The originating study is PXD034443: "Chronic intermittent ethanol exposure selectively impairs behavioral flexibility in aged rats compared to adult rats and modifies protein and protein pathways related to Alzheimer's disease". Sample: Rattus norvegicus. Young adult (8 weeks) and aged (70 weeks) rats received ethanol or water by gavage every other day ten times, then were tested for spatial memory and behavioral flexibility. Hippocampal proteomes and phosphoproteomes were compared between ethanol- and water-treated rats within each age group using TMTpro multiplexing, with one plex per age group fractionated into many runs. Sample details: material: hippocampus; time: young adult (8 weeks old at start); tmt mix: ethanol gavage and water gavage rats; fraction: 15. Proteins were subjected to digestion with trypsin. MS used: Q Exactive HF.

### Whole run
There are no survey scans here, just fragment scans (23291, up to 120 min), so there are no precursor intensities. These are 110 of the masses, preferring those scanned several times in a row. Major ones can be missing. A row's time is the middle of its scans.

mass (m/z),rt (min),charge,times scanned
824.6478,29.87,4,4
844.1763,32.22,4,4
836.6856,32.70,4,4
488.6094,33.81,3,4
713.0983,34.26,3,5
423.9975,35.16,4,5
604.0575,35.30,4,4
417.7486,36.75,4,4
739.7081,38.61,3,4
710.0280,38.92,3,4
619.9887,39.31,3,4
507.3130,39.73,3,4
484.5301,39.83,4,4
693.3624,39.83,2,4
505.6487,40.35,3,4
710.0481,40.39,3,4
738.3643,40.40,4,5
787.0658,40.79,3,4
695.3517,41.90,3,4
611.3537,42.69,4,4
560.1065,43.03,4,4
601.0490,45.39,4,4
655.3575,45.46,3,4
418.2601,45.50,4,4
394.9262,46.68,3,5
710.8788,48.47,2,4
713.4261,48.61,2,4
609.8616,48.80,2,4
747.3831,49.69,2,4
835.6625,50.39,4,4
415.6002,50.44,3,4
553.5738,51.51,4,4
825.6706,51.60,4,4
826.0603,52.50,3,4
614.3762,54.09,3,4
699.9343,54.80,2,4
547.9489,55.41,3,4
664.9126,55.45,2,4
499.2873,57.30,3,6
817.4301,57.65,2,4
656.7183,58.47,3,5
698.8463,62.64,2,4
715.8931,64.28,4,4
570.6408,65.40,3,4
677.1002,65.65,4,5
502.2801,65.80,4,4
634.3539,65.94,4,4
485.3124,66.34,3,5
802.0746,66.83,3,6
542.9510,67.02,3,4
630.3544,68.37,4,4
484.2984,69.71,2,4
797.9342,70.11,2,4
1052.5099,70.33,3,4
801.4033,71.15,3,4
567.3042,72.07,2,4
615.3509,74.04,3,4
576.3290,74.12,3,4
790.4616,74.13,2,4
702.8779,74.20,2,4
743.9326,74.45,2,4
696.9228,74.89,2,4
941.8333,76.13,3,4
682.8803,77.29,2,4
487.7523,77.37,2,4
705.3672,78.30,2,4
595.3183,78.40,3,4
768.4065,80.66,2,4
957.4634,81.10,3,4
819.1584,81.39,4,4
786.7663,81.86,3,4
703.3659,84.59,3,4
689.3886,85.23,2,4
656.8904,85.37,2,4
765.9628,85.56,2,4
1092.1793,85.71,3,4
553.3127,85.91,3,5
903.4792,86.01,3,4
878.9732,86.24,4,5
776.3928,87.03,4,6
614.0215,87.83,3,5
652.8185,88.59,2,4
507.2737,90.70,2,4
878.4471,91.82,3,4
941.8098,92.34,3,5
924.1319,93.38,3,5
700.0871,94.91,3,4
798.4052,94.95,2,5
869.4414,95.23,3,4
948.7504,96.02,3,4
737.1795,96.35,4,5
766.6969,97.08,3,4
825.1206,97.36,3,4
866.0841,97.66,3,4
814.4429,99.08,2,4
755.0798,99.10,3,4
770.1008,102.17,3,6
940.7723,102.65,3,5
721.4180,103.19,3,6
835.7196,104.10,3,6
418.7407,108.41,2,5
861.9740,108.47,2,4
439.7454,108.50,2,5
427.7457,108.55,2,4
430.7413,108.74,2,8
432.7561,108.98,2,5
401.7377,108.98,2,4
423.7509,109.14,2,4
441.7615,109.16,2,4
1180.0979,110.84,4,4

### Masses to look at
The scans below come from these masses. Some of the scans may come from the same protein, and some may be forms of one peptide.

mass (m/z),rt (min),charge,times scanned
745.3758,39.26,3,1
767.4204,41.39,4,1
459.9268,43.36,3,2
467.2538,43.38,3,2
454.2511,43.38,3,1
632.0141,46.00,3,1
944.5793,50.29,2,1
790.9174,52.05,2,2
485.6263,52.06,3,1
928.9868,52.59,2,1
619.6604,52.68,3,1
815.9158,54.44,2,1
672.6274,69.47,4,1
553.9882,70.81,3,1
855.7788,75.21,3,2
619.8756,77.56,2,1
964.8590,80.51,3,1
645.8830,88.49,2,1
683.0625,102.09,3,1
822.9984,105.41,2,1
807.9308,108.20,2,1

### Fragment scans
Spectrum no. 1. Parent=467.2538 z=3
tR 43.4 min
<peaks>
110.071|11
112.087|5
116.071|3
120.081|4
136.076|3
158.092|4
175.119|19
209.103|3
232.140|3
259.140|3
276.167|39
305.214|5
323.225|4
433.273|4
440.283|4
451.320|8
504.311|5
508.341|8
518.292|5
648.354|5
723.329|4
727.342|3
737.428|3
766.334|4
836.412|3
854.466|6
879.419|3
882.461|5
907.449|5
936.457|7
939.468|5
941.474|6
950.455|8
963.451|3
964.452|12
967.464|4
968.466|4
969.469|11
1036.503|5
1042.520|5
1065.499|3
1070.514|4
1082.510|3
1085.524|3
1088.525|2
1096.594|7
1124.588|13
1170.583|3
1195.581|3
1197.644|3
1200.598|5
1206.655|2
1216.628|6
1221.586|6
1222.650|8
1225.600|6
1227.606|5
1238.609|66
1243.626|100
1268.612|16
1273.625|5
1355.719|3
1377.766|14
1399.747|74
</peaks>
Candidate: (+304.21)-QALNEIETR plus a sodium ion in place of a proton (+21.982 Da), site not determined
How sure: 0.90
Source protein: Syntaxin-1B (Stx1b, P61265)
Peaks accounted for: immonium R-NH3 = 112.087, y1-NH3 = 158.092, y1 = 175.119, y2-NH3 = 259.140, y2 = 276.167, intact tag = 305.214, b1 = 433.273, b2 = 504.311, y4 = 518.292, y6-NH3 = 766.334, a5 = 854.466, y7-NH3 = 879.419, b5 = 882.461, y8-NH3 = 950.455, a7 = 1096.594, b7 = 1124.588, p = 1399.747

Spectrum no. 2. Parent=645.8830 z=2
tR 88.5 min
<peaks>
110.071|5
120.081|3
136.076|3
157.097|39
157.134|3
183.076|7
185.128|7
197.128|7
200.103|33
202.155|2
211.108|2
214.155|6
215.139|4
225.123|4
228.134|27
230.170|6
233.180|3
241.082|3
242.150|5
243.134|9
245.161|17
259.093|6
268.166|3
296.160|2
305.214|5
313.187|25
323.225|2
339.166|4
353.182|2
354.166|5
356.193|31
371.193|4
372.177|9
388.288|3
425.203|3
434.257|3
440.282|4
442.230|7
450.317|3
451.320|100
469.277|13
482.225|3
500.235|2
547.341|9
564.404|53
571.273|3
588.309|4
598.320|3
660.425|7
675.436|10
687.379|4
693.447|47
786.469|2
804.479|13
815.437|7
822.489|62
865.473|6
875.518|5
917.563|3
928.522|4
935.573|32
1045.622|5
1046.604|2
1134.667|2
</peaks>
Candidate: QVQLEELK(+304.21)
How sure: 0.65
Next best: QVQELELK(+304.21) (0.10); another sequence or form (0.25)
The order of two neighbouring residues is in doubt.
Peaks accounted for (first sequence): b2-NH3 = 211.108, internal QL-CO = 214.155, internal LE-CO = 215.139, internal LE-H2O = 225.123, b2 = 228.134, internal EE-H2O = 241.082, internal QL = 242.150, internal LE = 243.134, internal EE = 259.093, intact tag = 305.214, b3-NH3 = 339.166, internal QLE-H2O = 353.182, internal LEE-H2O = 354.166, b3 = 356.193, internal QLE = 371.193, internal LEE = 372.177, y1 = 451.320, b4 = 469.277, internal QLEE = 500.235, y2 = 564.404, b5 = 598.320, y3-H2O = 675.436, y3 = 693.447, y4-H2O = 804.479, y4 = 822.489, y5-H2O = 917.563, y5 = 935.573, y6-H2O = 1045.622, y6-NH3 = 1046.604

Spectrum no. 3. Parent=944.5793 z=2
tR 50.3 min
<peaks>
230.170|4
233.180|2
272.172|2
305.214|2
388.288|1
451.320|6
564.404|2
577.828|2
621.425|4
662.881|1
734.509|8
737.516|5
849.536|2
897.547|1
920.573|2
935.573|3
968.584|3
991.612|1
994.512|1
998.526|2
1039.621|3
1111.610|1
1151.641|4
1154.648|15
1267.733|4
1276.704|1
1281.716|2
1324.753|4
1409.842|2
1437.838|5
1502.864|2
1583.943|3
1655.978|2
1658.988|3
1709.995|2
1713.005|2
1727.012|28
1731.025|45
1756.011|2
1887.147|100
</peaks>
Candidate: (+304.21)-K(+304.21)C(+57.02)AADLGLK(+304.21)
How sure: 0.99
Source protein: Adenosine 5'-monophosphoramidase HINT1 (Hint1, P62959)
Peaks accounted for: intact tag = 305.214, y1 = 451.320, y2 = 564.404, b5 2+ = 577.828, y3 = 621.425, b7 2+ = 662.881, y4 = 734.509, b1 = 737.516, y5 = 849.536, b2 = 897.547, y6 = 920.573, p-H2O 2+ = 935.573, b3 = 968.584, y7 = 991.612, b4 = 1039.621, y8 = 1151.641, b5 = 1154.648, b6 = 1267.733, b7 = 1324.753, a8 = 1409.842, b8 = 1437.838

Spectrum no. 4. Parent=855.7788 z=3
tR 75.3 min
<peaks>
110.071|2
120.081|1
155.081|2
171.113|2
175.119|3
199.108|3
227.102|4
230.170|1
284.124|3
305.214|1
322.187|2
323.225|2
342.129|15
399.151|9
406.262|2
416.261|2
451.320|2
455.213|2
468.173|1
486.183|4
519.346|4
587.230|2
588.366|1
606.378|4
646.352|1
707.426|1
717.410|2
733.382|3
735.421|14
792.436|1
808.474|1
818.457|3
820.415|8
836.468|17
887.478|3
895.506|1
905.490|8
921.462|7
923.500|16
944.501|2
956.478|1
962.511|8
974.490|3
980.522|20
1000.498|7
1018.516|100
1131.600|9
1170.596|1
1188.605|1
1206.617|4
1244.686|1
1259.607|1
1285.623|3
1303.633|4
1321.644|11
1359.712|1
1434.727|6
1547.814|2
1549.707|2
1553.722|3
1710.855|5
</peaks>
Candidate: (+304.21)-TLSETSGPEDLIPTSSTEQLR
How sure: 0.99
Source protein: Dual E2 ubiquitin-conjugating enzyme/E3 ubiquitin-protein ligase BIRC6 (Birc6, A0A0G2JZ53)
Peaks accounted for: internal GP = 155.081, internal PT-CO = 171.113, y1 = 175.119, internal PT = 199.108, internal PE = 227.102, internal GPE = 284.124, intact tag = 305.214, internal PED = 342.129, internal GPED = 399.151, b1 = 406.262, y3 = 416.261, internal PEDL = 455.213, b2 = 519.346, b3-H2O = 588.366, b3 = 606.378, y5 = 646.352, a4 = 707.426, b4-H2O = 717.410, y6 = 733.382, b4 = 735.421, a5 = 808.474, b5-H2O = 818.457, y7 = 820.415, b5 = 836.468, a6 = 895.506, b6-H2O = 905.490, y8 = 921.462, b6 = 923.500, b7-H2O = 962.511, b7 = 980.522, y9-H2O = 1000.498, y9 = 1018.516, y10 = 1131.600, b9-H2O = 1188.605, b9 = 1206.617, y11 = 1244.686, b10-H2O = 1303.633, b10 = 1321.644, y12 = 1359.712, b11 = 1434.727, b12 = 1547.814

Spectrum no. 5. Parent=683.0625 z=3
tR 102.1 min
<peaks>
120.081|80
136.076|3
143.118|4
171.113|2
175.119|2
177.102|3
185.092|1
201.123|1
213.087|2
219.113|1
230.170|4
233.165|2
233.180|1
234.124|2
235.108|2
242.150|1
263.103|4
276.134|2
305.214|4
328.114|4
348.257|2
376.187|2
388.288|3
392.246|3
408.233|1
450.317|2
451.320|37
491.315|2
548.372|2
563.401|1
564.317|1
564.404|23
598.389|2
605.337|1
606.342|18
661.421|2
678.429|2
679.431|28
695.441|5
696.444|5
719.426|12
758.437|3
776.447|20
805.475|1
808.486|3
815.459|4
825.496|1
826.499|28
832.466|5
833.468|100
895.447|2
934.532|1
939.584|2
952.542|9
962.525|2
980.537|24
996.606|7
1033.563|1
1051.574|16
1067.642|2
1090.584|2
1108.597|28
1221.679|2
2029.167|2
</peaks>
Candidate: (+304.21)-SVDLGGFAGLFDLK(+304.21)
How sure: 0.99
Source protein: Trifunctional purine biosynthetic protein adenosine-3 (Gart, A6JLG8)
Peaks accounted for: immonium F = 120.081, internal LG-CO = 143.118, internal LG = 171.113, internal FA = 219.113, internal FD-CO = 235.108, internal AGL = 242.150, internal FD = 263.103, internal GFA = 276.134, intact tag = 305.214, internal LFD = 376.187, b1 = 392.246, y1 = 451.320, b2 = 491.315, y2 = 564.404, b3 = 606.342, y3-H2O = 661.421, y3 = 679.431, b4 = 719.426, b5-H2O = 758.437, b5 = 776.447, a6 = 805.475, y4-H2O = 808.486, b6-H2O = 815.459, y4 = 826.499, b6 = 833.468, y5 = 939.584, a7 = 952.542, b7-H2O = 962.525, b7 = 980.537, y6 = 996.606, b8-H2O = 1033.563, b8 = 1051.574, y7 = 1067.642, b9-H2O = 1090.584, b9 = 1108.597, b10 = 1221.679

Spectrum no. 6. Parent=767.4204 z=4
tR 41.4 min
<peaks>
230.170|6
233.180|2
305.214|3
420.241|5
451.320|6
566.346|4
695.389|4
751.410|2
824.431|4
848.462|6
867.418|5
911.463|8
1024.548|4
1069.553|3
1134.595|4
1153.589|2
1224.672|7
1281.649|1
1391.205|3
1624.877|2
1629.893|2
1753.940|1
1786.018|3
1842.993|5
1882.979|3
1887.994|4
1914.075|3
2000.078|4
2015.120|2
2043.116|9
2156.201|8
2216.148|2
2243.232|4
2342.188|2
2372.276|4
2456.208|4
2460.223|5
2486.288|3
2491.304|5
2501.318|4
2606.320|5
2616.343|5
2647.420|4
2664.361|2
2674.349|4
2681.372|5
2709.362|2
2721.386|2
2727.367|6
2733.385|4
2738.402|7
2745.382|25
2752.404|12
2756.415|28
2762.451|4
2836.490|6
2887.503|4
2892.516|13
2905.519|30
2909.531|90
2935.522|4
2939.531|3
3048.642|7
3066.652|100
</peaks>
Candidate: (+304.21)-DAGEK(+304.21)DK(+304.21)EQELSEEDK(+304.21)
How sure: 0.99
Source protein: 26S proteasome non-ATPase regulatory subunit 2 (Psmd2, Q4FZT9)
Peaks accounted for: intact tag = 305.214, b1 = 420.241, y1 = 451.320, y2 = 566.346, y3 = 695.389, y4 = 824.431, y5 = 911.463, y6 = 1024.548, y7 = 1153.589, b6 = 1224.672, y8 = 1281.649, b8 = 1786.018, y10 = 1842.993, b9 = 1914.075, a10 = 2015.120, b10 = 2043.116, b11 = 2156.201, b12 = 2243.232, b13 = 2372.276, b14 = 2501.318, b15 = 2616.343, y15 = 2647.420, p = 3066.652

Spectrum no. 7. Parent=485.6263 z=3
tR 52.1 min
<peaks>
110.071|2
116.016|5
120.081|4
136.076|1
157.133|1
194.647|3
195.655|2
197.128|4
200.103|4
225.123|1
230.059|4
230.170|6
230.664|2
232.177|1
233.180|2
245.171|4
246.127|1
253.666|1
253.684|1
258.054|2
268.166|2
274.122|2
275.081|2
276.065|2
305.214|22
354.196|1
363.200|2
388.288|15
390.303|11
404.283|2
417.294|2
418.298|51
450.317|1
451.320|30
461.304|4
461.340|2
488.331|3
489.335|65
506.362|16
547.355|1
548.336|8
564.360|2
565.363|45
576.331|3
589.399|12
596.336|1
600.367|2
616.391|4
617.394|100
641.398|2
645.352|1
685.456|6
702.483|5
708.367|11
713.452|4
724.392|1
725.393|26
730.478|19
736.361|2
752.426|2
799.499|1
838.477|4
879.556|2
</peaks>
Candidate: (+304.21)-IAQLC(+57.02)NK(+304.21)
How sure: 0.99
Source protein: Trifunctional purine biosynthetic protein adenosine-3 (Gart, A6JLG8)
Peaks accounted for: internal AQ = 200.103, internal LC(+57.02)-CO = 246.127, internal LC(+57.02) = 274.122, internal C(+57.02)N = 275.081, intact tag = 305.214, y3 2+ = 363.200, a1 = 390.303, b1 = 418.298, y1 = 451.320, a2 = 461.340, b2 = 489.335, y2-H2O = 547.355, y2-NH3 = 548.336, y2 = 565.363, a3 = 589.399, b3-NH3 = 600.367, b3 = 617.394, a4 = 702.483, y3-NH3 = 708.367, b4-NH3 = 713.452, y3 = 725.393, b4 = 730.478, y4 = 838.477

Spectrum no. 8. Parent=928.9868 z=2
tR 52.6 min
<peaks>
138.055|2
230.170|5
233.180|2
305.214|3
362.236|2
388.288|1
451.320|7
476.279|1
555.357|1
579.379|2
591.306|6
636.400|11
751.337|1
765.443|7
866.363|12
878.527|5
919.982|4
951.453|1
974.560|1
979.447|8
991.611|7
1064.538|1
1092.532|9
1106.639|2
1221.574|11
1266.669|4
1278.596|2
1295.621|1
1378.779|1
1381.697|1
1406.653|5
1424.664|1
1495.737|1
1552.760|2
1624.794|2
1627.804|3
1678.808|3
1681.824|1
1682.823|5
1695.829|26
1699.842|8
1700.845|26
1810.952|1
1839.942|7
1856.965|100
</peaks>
Candidate: (+304.21)-GNDC(+57.02)DLLEGQK(+304.21)
How sure: 0.99
Source protein: Protein odr-4 homolog (Odr4, A0A8I6AVP7)
Peaks accounted for: intact tag = 305.214, b1 = 362.236, y1 = 451.320, b2 = 476.279, y2 = 579.379, b3 = 591.306, y3 = 636.400, b4 = 751.337, y4 = 765.443, b5 = 866.363, y5 = 878.527, p-H2O 2+ = 919.982, a6 = 951.453, b6 = 979.447, y6 = 991.611, a7 = 1064.538, b7 = 1092.532, y7 = 1106.639, b8 = 1221.574, y8 = 1266.669, b9 = 1278.596, y9 = 1381.697, b10 = 1406.653, y10 = 1495.737, p = 1856.965

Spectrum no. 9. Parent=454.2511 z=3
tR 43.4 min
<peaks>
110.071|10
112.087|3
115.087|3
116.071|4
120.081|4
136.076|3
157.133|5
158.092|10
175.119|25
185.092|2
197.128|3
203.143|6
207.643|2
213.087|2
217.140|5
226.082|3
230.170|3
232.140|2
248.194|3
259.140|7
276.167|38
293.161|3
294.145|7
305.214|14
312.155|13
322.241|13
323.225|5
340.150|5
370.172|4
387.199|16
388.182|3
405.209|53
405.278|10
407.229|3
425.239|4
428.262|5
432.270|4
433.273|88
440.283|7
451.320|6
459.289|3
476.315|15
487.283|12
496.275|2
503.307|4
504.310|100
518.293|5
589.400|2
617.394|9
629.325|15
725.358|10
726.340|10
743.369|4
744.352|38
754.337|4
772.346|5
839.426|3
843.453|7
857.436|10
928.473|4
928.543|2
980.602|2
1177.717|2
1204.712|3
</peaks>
Compared with scan 1, the neutral mass is about 39.01 Da lighter. Shared peaks include scan 1's b1, b2, y1, y2 and y4. Shifted by that mass: scan 1's b5 to 843.453.
Candidate: (+304.21)-QALN(-17.03)EIETR
How sure: 0.75
Next best: another sequence or form (0.25)
Source protein: Syntaxin-1B (Stx1b, P61265), if the peptide is right
Peaks accounted for: immonium R-NH3 = 112.087, y1-NH3 = 158.092, y1 = 175.119, y2-NH3 = 259.140, y2 = 276.167, intact tag = 305.214, internal LN(-17.03)E = 340.150, y3-H2O = 387.199, y3-NH3 = 388.182, y3 = 405.209, a1 = 405.278, b1 = 433.273, a2 = 476.315, b2-NH3 = 487.283, b2 = 504.310, y4 = 518.293, a3 = 589.400, b3 = 617.394, y5-H2O = 629.325, y6-H2O = 726.340, y6 = 744.352, y7-H2O = 839.426, b5 = 843.453, y7 = 857.436, y8 = 928.473

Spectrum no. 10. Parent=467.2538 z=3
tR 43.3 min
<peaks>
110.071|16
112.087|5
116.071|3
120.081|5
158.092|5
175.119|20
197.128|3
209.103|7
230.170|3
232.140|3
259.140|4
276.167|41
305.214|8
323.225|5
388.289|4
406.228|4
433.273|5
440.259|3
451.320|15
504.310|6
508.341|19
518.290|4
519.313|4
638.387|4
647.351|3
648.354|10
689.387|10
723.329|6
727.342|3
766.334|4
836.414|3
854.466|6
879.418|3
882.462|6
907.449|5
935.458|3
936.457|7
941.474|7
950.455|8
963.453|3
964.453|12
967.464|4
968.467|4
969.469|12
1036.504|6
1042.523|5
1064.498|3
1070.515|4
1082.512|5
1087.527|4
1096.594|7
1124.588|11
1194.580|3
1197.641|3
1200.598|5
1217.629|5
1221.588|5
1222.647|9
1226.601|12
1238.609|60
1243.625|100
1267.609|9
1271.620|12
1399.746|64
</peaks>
The same precursor as scan 1 and at about the same time. The peaks in common include that scan's b1, b2, b5, b7, y1, y2 and y4.
Candidate: (+304.21)-QALNEIETR with a sodium ion in place of a proton (+21.982 Da); the site is not settled
How sure: 0.90
Source protein: Syntaxin-1B (Stx1b, P61265)
Peaks accounted for: immonium R-NH3 = 112.087, y1-NH3 = 158.092, y1 = 175.119, y2-NH3 = 259.140, y2 = 276.167, intact tag = 305.214, b1 = 433.273, b2 = 504.310, y4 = 518.290, y6-NH3 = 766.334, a5 = 854.466, y7-NH3 = 879.418, b5 = 882.462, y8-NH3 = 950.455, a7 = 1096.594, b7 = 1124.588, p = 1399.746

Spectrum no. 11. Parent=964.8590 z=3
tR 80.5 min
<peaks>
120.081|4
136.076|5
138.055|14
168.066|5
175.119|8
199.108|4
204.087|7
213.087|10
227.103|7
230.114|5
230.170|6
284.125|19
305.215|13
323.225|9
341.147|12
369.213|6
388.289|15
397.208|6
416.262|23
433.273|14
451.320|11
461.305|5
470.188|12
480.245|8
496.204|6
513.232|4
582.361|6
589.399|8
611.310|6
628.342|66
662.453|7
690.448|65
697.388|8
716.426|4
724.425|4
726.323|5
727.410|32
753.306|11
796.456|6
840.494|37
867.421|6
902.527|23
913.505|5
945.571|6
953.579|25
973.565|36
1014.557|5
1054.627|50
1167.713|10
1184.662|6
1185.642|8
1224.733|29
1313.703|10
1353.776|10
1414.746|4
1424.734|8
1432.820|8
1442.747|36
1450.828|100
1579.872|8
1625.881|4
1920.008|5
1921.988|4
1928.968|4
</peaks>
Candidate: TGVK(+304.21)PDAPDQEPEGLTLLVPDIQR
How sure: 0.99
Source protein: Dual E2 ubiquitin-conjugating enzyme/E3 ubiquitin-protein ligase BIRC6 (Birc6, A0A0G2JZ53)
Peaks accounted for: y1 = 175.119, internal EP-CO = 199.108, internal PD = 213.087, internal EP = 227.103, internal PDA = 284.125, intact tag = 305.215, internal PDQ = 341.147, internal PEGL = 397.208, y3 = 416.262, internal PDQE = 470.188, internal PDAPD = 496.204, internal GVK(+304.21) = 589.399, y5-NH3 = 611.310, y5 = 628.342, a4 = 662.453, b4 = 690.448, internal K(+304.21)PDA = 716.426, y6 = 727.410, y7 = 840.494, b6 = 902.527, a7 = 945.571, y8 = 953.579, b7 = 973.565, y9 = 1054.627, y10 = 1167.713, b9 = 1185.642, y11 = 1224.733, b10 = 1313.703, y12 = 1353.776, a11 = 1414.746, b11-H2O = 1424.734, y13-H2O = 1432.820, b11 = 1442.747, y13 = 1450.828, y14 = 1579.872, y17 = 1920.008, b16-H2O = 1921.988

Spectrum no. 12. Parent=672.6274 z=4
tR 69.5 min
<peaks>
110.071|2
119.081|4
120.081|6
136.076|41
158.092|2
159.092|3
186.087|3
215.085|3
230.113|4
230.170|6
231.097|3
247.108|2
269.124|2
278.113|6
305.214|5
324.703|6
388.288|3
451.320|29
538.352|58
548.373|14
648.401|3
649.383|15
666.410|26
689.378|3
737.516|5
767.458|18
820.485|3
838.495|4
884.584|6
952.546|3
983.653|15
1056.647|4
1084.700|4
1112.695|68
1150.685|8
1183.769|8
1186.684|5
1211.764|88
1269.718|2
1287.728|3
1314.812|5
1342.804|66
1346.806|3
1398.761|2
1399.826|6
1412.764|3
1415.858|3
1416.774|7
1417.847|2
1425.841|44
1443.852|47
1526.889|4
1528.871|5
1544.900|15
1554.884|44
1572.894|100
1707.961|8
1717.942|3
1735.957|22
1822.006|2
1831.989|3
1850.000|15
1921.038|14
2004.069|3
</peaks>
Candidate: (+304.21)-K(+304.21)FVEVMTEYNATQSK(+304.21)
How sure: 0.99
Source protein: Syntaxin-1B (Stx1b, P61265)
Peaks accounted for: immonium F = 120.081, immonium Y = 136.076, internal NA-CO = 158.092, internal NA = 186.087, internal TQ = 230.113, internal TE = 231.097, internal YN = 278.113, intact tag = 305.214, y3-H2O 2+ = 324.703, y1 = 451.320, y2 = 538.352, y3-H2O = 648.401, y3-NH3 = 649.383, y3 = 666.410, b1 = 737.516, y4 = 767.458, y5-H2O = 820.485, y5 = 838.495, b2 = 884.584, y6 = 952.546, b3 = 983.653, a4 = 1084.700, b4 = 1112.695, a5 = 1183.769, b5 = 1211.764, a6 = 1314.812, b6 = 1342.804, a7 = 1415.858, b7-H2O = 1425.841, b7 = 1443.852, a8 = 1544.900, b8-H2O = 1554.884, b8 = 1572.894, a9 = 1707.961, b9-H2O = 1717.942, b9 = 1735.957, a10 = 1822.006, b10-H2O = 1831.989, b10 = 1850.000, b11 = 1921.038, b12-H2O = 2004.069

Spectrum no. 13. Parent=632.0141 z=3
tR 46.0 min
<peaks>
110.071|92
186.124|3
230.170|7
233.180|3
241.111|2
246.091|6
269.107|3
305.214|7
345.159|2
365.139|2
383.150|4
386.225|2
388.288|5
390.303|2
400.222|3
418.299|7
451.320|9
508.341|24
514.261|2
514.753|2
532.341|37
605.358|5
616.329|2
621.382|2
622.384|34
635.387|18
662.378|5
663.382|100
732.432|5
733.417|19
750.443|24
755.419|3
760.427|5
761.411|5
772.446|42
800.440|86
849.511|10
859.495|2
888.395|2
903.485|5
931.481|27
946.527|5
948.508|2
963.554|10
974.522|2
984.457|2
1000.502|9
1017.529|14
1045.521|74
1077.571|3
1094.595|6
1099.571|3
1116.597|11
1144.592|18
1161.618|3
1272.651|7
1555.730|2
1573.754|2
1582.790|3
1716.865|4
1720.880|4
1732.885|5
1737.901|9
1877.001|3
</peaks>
Candidate: (+304.21)-LNMHMNVQNGK(+304.21)
How sure: 0.99
Source protein: Amyloid-beta precursor protein (App, P08592)
Peaks accounted for: immonium H = 110.071, internal MH-CO = 241.111, internal NM = 246.091, internal MH = 269.107, intact tag = 305.214, internal MNV = 345.159, internal NMH = 383.150, a1 = 390.303, b1 = 418.299, y1 = 451.320, y2 = 508.341, b6-H2O 2+ = 514.261, b6-NH3 2+ = 514.753, b2 = 532.341, y3-NH3 = 605.358, y8 2+ = 616.329, y3 = 622.384, a3 = 635.387, b3 = 663.382, y4-H2O = 732.432, y4-NH3 = 733.417, y4 = 750.443, a4 = 772.446, b4 = 800.440, y5 = 849.511, a5 = 903.485, b5 = 931.481, y6-NH3 = 946.527, y6 = 963.554, a6 = 1017.529, b6 = 1045.521, y7-NH3 = 1077.571, y7 = 1094.595, a7 = 1116.597, b7 = 1144.592, b8 = 1272.651

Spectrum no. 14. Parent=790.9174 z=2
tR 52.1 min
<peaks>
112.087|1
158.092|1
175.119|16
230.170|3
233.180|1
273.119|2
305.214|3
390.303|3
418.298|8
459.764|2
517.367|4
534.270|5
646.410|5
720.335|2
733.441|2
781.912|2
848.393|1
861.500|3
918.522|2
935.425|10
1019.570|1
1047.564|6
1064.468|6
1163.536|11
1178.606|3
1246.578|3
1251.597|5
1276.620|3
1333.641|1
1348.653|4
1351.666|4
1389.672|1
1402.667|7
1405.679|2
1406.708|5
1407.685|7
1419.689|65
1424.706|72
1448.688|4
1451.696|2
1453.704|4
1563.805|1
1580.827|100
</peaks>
Candidate: (+304.21)-LVESQGEMIDR
How sure: 0.99
Source protein: Syntaxin-1B (Stx1b, P61265) (or a close relative)
Peaks accounted for: immonium R-NH3 = 112.087, y1-NH3 = 158.092, y1 = 175.119, y2-NH3 = 273.119, intact tag = 305.214, a1 = 390.303, b1 = 418.298, b2 = 517.367, y4 = 534.270, b3 = 646.410, y6 = 720.335, b4 = 733.441, p-H2O 2+ = 781.912, y7 = 848.393, b5 = 861.500, b6 = 918.522, y8 = 935.425, a7 = 1019.570, b7 = 1047.564, y9 = 1064.468, y10 = 1163.536, b8 = 1178.606, b10 = 1406.708, p = 1580.827

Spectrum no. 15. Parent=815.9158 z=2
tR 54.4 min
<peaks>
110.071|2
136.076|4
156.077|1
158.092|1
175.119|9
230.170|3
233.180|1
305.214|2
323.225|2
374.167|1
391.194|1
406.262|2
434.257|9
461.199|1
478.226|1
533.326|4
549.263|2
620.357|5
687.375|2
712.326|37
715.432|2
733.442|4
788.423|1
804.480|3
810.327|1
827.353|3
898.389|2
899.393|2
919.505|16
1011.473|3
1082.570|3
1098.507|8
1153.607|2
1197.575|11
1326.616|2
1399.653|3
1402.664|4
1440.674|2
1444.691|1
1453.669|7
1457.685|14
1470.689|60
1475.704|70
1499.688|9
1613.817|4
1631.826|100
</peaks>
Candidate: (+304.21)-EVSLADYASSER
How sure: 0.99
Source protein: 85/88 kDa calcium-independent phospholipase A2 (Pla2g6, P97570)
Peaks accounted for: immonium Y = 136.076, y1-NH3 = 158.092, y1 = 175.119, intact tag = 305.214, y3-NH3 = 374.167, y3 = 391.194, a1 = 406.262, b1 = 434.257, y4-NH3 = 461.199, y4 = 478.226, b2 = 533.326, y5 = 549.263, b3 = 620.357, y6 = 712.326, b4-H2O = 715.432, b4 = 733.442, b5 = 804.480, y7-NH3 = 810.327, y7 = 827.353, y8 = 898.389, y8 isotope = 899.393, b6 = 919.505, y9 = 1011.473, b7 = 1082.570, y10 = 1098.507, b8 = 1153.607, y11 = 1197.575

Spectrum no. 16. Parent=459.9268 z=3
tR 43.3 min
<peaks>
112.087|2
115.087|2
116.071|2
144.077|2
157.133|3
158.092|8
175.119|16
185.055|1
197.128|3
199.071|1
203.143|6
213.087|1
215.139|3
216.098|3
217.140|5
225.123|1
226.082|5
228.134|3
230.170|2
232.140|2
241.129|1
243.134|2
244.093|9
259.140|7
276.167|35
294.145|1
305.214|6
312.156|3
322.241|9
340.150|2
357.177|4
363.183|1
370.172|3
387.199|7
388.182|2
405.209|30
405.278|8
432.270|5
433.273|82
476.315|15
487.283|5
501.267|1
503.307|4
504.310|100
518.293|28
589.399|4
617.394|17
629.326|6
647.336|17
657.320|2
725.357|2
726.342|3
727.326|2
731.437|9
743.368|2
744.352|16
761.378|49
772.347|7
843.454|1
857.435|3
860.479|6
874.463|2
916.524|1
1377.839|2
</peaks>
Against scan 1, the neutral mass is about 21.98 Da lighter. The peaks in common include scan 1's b1, b2, y1, y2 and y4. Shifted by that mass: that scan's b5 to 860.479.
Candidate: (+304.21)-QALNEIETR
How sure: 0.99
Source protein: Syntaxin-1B (Stx1b, P61265)
Peaks accounted for: immonium R-NH3 = 112.087, y1-NH3 = 158.092, y1 = 175.119, internal EI-CO = 215.139, internal NE-CO = 216.098, internal EI-H2O = 225.123, internal NE-H2O = 226.082, internal LN = 228.134, internal EI = 243.134, internal NE = 244.093, y2-NH3 = 259.140, y2 = 276.167, intact tag = 305.214, internal LNE = 357.177, y3-H2O = 387.199, y3-NH3 = 388.182, y3 = 405.209, a1 = 405.278, b1 = 433.273, a2 = 476.315, b2-NH3 = 487.283, y4-NH3 = 501.267, b2 = 504.310, y4 = 518.293, a3 = 589.399, b3 = 617.394, y5-H2O = 629.326, y5 = 647.336, b4 = 731.437, y6-H2O = 743.368, y6-NH3 = 744.352, y6 = 761.378, b5-NH3 = 843.454, y7-NH3 = 857.435, b5 = 860.479, y7 = 874.463

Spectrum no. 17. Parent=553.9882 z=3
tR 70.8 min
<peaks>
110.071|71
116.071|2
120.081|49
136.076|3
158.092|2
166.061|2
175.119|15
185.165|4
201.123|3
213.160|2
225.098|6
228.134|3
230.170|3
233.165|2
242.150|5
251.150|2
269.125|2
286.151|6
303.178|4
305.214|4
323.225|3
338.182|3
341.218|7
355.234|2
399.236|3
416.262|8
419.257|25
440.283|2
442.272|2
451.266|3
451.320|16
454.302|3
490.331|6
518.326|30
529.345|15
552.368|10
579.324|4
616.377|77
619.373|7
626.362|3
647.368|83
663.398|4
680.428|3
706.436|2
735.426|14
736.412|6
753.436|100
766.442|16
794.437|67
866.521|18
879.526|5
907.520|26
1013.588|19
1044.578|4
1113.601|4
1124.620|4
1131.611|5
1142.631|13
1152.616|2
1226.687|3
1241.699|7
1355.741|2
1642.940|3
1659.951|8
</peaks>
Candidate: (+304.21)-NVEFIHSLLQR
How sure: 0.99
Source protein: DOP1 leucine zipper like protein B (Dop1b, A0ABK0LFK5)
Peaks accounted for: immonium H = 110.071, immonium F = 120.081, y1-NH3 = 158.092, y1 = 175.119, internal SL = 201.123, internal HS = 225.098, internal LQ = 242.150, internal IH = 251.150, y2-NH3 = 286.151, y2 = 303.178, intact tag = 305.214, internal IHS = 338.182, internal LLQ = 355.234, y3-NH3 = 399.236, y3 = 416.262, b1 = 419.257, internal IHSL = 451.266, a2 = 490.331, b2 = 518.326, y4 = 529.345, y5 = 616.377, a3 = 619.373, b3 = 647.368, y6-H2O = 735.426, y6-NH3 = 736.412, y6 = 753.436, a4 = 766.442, b4 = 794.437, y7 = 866.521, a5 = 879.526, b5 = 907.520, y8 = 1013.588, b6 = 1044.578, b7-H2O = 1113.601, y9-H2O = 1124.620, b7 = 1131.611, y9 = 1142.631, b8-H2O = 1226.687, y10 = 1241.699, p = 1659.951

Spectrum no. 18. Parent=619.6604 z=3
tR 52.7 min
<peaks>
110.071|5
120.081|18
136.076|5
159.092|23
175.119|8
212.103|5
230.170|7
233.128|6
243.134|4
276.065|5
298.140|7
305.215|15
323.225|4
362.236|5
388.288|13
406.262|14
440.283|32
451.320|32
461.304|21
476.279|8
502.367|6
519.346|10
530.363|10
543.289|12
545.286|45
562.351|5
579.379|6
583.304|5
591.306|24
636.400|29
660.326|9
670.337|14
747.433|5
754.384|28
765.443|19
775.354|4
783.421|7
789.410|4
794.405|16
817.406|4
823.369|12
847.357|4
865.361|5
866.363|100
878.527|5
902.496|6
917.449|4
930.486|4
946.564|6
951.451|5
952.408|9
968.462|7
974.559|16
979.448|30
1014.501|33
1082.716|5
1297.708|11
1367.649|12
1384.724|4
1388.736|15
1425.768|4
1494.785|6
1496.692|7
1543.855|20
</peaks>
The same neutral mass as scan 8, at another charge and at about the same time. Recurring here: that scan's b3, b5, b6, y1, y2, y3, y4 and y5.
Candidate: (+304.21)-GNDC(+57.02)DLLEGQK(+304.21)
How sure: 0.99
Source protein: Protein odr-4 homolog (Odr4, A0A8I6AVP7)
Peaks accounted for: intact tag = 305.215, b1 = 362.236, y1 = 451.320, b2 = 476.279, y2-NH3 = 562.351, y2 = 579.379, b3 = 591.306, y3 = 636.400, y4-H2O = 747.433, y4 = 765.443, b5 = 866.363, y5 = 878.527, a6 = 951.451, b6 = 979.448

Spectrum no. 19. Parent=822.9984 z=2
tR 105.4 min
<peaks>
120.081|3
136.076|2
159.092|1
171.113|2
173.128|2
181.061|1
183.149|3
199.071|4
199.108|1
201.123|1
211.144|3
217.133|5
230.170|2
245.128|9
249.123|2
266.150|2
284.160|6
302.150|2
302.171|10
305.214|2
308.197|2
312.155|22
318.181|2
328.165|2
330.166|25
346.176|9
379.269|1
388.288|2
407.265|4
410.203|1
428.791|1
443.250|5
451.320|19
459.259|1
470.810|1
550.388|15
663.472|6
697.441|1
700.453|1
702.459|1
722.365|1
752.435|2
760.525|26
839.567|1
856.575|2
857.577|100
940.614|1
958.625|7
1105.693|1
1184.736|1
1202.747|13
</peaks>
Candidate: (+42.01)-SSILPFTPPIVK(+304.21)
How sure: 0.99
Source protein: Mothers against decapentaplegic homolog 3 (Smad3, P84025)
Peaks accounted for: immonium F = 120.081, internal TP-CO = 171.113, internal SI-CO = 173.128, internal LP-CO = 183.149, b2-H2O = 199.071, internal TP = 199.108, internal SI = 201.123, internal LP = 211.144, internal PF-CO = 217.133, internal PF = 245.128, internal FT = 249.123, a3 = 302.171, intact tag = 305.214, internal PPI = 308.197, b3-H2O = 312.155, internal PFT-H2O = 328.165, b3 = 330.166, internal PFT = 346.176, internal PPIV = 407.265, b4 = 443.250, y1 = 451.320, internal LPFT = 459.259, y6-H2O 2+ = 470.810, y2 = 550.388, y3 = 663.472, y4 = 760.525, y5 = 857.577, y6-H2O = 940.614, y6 = 958.625, y7 = 1105.693, y8-H2O = 1184.736, y8 = 1202.747

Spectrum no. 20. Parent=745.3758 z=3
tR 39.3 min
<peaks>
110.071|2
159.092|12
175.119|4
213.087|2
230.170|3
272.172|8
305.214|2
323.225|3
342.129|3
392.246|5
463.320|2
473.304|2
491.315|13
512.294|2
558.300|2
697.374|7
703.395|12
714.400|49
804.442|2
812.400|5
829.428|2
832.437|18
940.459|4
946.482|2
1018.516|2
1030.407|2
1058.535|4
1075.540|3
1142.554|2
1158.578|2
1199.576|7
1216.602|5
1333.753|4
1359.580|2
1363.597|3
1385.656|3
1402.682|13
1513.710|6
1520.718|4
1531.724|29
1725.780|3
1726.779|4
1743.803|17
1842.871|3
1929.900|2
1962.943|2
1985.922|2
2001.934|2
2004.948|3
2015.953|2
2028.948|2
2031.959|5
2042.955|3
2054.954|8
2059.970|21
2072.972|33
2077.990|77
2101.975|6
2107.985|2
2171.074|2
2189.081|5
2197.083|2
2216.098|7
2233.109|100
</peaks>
Candidate: (+304.21)-SVPDEWGTTQDGQTRPR
How sure: 0.99
Source protein: SEC23-interacting protein (Sec23ip, A6IA18)
Peaks accounted for: immonium W = 159.092, y1 = 175.119, internal PD = 213.087, y2 = 272.172, intact tag = 305.214, internal PDE = 342.129, b1 = 392.246, a2 = 463.320, b2-H2O = 473.304, b2 = 491.315, y4-NH3 = 512.294, y6-NH3 = 697.374, b4 = 703.395, y6 = 714.400, a5 = 804.442, y7-NH3 = 812.400, y7 = 829.428, b5 = 832.437, y8-NH3 = 940.459, b6 = 1018.516, y9 = 1058.535, b7 = 1075.540, y10-NH3 = 1142.554, b8-H2O = 1158.578, y11-NH3 = 1199.576, y11 = 1216.602, y12-NH3 = 1385.656, y12 = 1402.682, y13-H2O = 1513.710, b11 = 1520.718, y13 = 1531.724, y15-H2O = 1725.780, y15-NH3 = 1726.779, y15 = 1743.803, y16 = 1842.871, b15 = 1962.943

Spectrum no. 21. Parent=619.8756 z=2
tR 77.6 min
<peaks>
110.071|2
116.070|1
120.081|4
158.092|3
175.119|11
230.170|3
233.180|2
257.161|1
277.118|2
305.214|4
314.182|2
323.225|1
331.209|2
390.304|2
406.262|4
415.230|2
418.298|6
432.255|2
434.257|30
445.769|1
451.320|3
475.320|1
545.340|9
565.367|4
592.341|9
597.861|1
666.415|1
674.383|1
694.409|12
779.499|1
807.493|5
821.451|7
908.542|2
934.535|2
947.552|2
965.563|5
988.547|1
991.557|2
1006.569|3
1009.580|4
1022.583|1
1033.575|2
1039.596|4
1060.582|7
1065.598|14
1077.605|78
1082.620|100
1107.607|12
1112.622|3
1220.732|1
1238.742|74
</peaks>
Candidate: (+304.21)-LFELTGVR
How sure: 0.99
Source protein: Lectin, mannose-binding 2-like (Lman2l, A0A8I6G604)
Peaks accounted for: immonium F = 120.081, y1-NH3 = 158.092, y1 = 175.119, y2-NH3 = 257.161, intact tag = 305.214, y3-NH3 = 314.182, y3 = 331.209, a1 = 390.304, y4-NH3 = 415.230, b1 = 418.298, y4 = 432.255, y5 = 545.340, b2 = 565.367, a3 = 666.415, y6 = 674.383, b3 = 694.409, a4 = 779.499, b4 = 807.493, y7 = 821.451, b5 = 908.542, b6-H2O = 947.552, b6 = 965.563, p = 1238.742

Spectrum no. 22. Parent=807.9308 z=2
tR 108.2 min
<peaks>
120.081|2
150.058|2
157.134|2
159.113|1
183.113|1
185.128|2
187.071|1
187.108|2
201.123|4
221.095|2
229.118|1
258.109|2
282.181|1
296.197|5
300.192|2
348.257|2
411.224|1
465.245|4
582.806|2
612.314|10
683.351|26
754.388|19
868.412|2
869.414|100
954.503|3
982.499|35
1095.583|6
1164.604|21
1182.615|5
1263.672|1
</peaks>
Candidate: (+304.21)-C(+57.02)FAADIISVLAM
How sure: 0.99
Source protein: 26S proteasome non-ATPase regulatory subunit 2 (Psmd2, Q4FZT9)
Peaks accounted for: immonium F = 120.081, y1 = 150.058, internal LA-CO = 157.134, internal SV-CO = 159.113, internal IS-H2O = 183.113, internal LA = 185.128, internal AD = 187.071, internal SV = 187.108, internal IS = 201.123, y2 = 221.095, internal DI = 229.118, internal AAD = 258.109, internal ISV-H2O = 282.181, internal ISV = 300.192, b1 = 465.245, b2 = 612.314, b3 = 683.351, b4 = 754.388, b5 = 869.414, a6 = 954.503, b6 = 982.499, b7 = 1095.583, b8-H2O = 1164.604, b8 = 1182.615, b9-H2O = 1263.672

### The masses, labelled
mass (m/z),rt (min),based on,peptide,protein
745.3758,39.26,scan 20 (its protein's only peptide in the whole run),(+304.21)-SVPDEWGTTQDGQTRPR,Sec23ip (rests on one peptide)
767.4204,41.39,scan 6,(+304.21)-DAGEK(+304.21)DK(+304.21)EQELSEEDK(+304.21),Psmd2
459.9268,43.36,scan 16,(+304.21)-QALNEIETR,Stx1b
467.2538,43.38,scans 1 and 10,(+304.21)-QALNEIETR + a sodium ion in place of a proton (+21.982 Da) (site open),Stx1b
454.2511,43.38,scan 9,(+304.21)-QALN(-17.03)EIETR (uncertain),"Stx1b, if the peptide is right"
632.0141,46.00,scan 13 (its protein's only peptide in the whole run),(+304.21)-LNMHMNVQNGK(+304.21),App (rests on one peptide)
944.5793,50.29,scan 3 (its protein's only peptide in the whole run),(+304.21)-K(+304.21)C(+57.02)AADLGLK(+304.21),Hint1 (rests on one peptide)
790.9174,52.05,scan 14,(+304.21)-LVESQGEMIDR,Stx1b (or a close relative)
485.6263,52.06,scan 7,(+304.21)-IAQLC(+57.02)NK(+304.21),Gart
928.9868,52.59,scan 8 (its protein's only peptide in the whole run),(+304.21)-GNDC(+57.02)DLLEGQK(+304.21),Odr4 (rests on one peptide)
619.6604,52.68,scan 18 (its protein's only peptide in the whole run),(+304.21)-GNDC(+57.02)DLLEGQK(+304.21),Odr4 (rests on one peptide)
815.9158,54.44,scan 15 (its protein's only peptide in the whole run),(+304.21)-EVSLADYASSER,Pla2g6 (rests on one peptide)
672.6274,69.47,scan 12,(+304.21)-K(+304.21)FVEVMTEYNATQSK(+304.21),Stx1b
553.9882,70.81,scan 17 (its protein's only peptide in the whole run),(+304.21)-NVEFIHSLLQR,Dop1b (rests on one peptide)
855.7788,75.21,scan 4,(+304.21)-TLSETSGPEDLIPTSSTEQLR,Birc6
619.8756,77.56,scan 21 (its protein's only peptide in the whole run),(+304.21)-LFELTGVR,Lman2l (rests on one peptide)
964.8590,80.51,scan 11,TGVK(+304.21)PDAPDQEPEGLTLLVPDIQR,Birc6
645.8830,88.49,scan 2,QVQLEELK(+304.21) (uncertain),-
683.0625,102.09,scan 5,(+304.21)-SVDLGGFAGLFDLK(+304.21),Gart
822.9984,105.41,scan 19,(+42.01)-SSILPFTPPIVK(+304.21),Smad3
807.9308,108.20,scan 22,(+304.21)-C(+57.02)FAADIISVLAM,Psmd2

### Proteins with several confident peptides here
- Scans 1, 10, 12, 14 and 16: 3 peptides of Syntaxin-1B (Stx1b, P61265). These scans cover residues 125-139, 189-197 and 221-231 of its 288 residues. 1 of the peptides could also come from a close relative. Scan 9 may belong here too.
- Scans 4 and 11: 2 peptides of Dual E2 ubiquitin-conjugating enzyme/E3 ubiquitin-protein ligase BIRC6 (Birc6, A0A0G2JZ53). These scans cover residues 2085-2105 and 4552-4575 of its 4949 residues.
- Scans 5 and 7: 2 peptides of Trifunctional purine biosynthetic protein adenosine-3 (Gart, A6JLG8). These scans cover residues 467-480 and 502-508 of its 1010 residues.
- Scans 6 and 22: 2 peptides of 26S proteasome non-ATPase regulatory subunit 2 (Psmd2, Q4FZT9). These scans cover residues 35-50 and 120-131 of its 908 residues.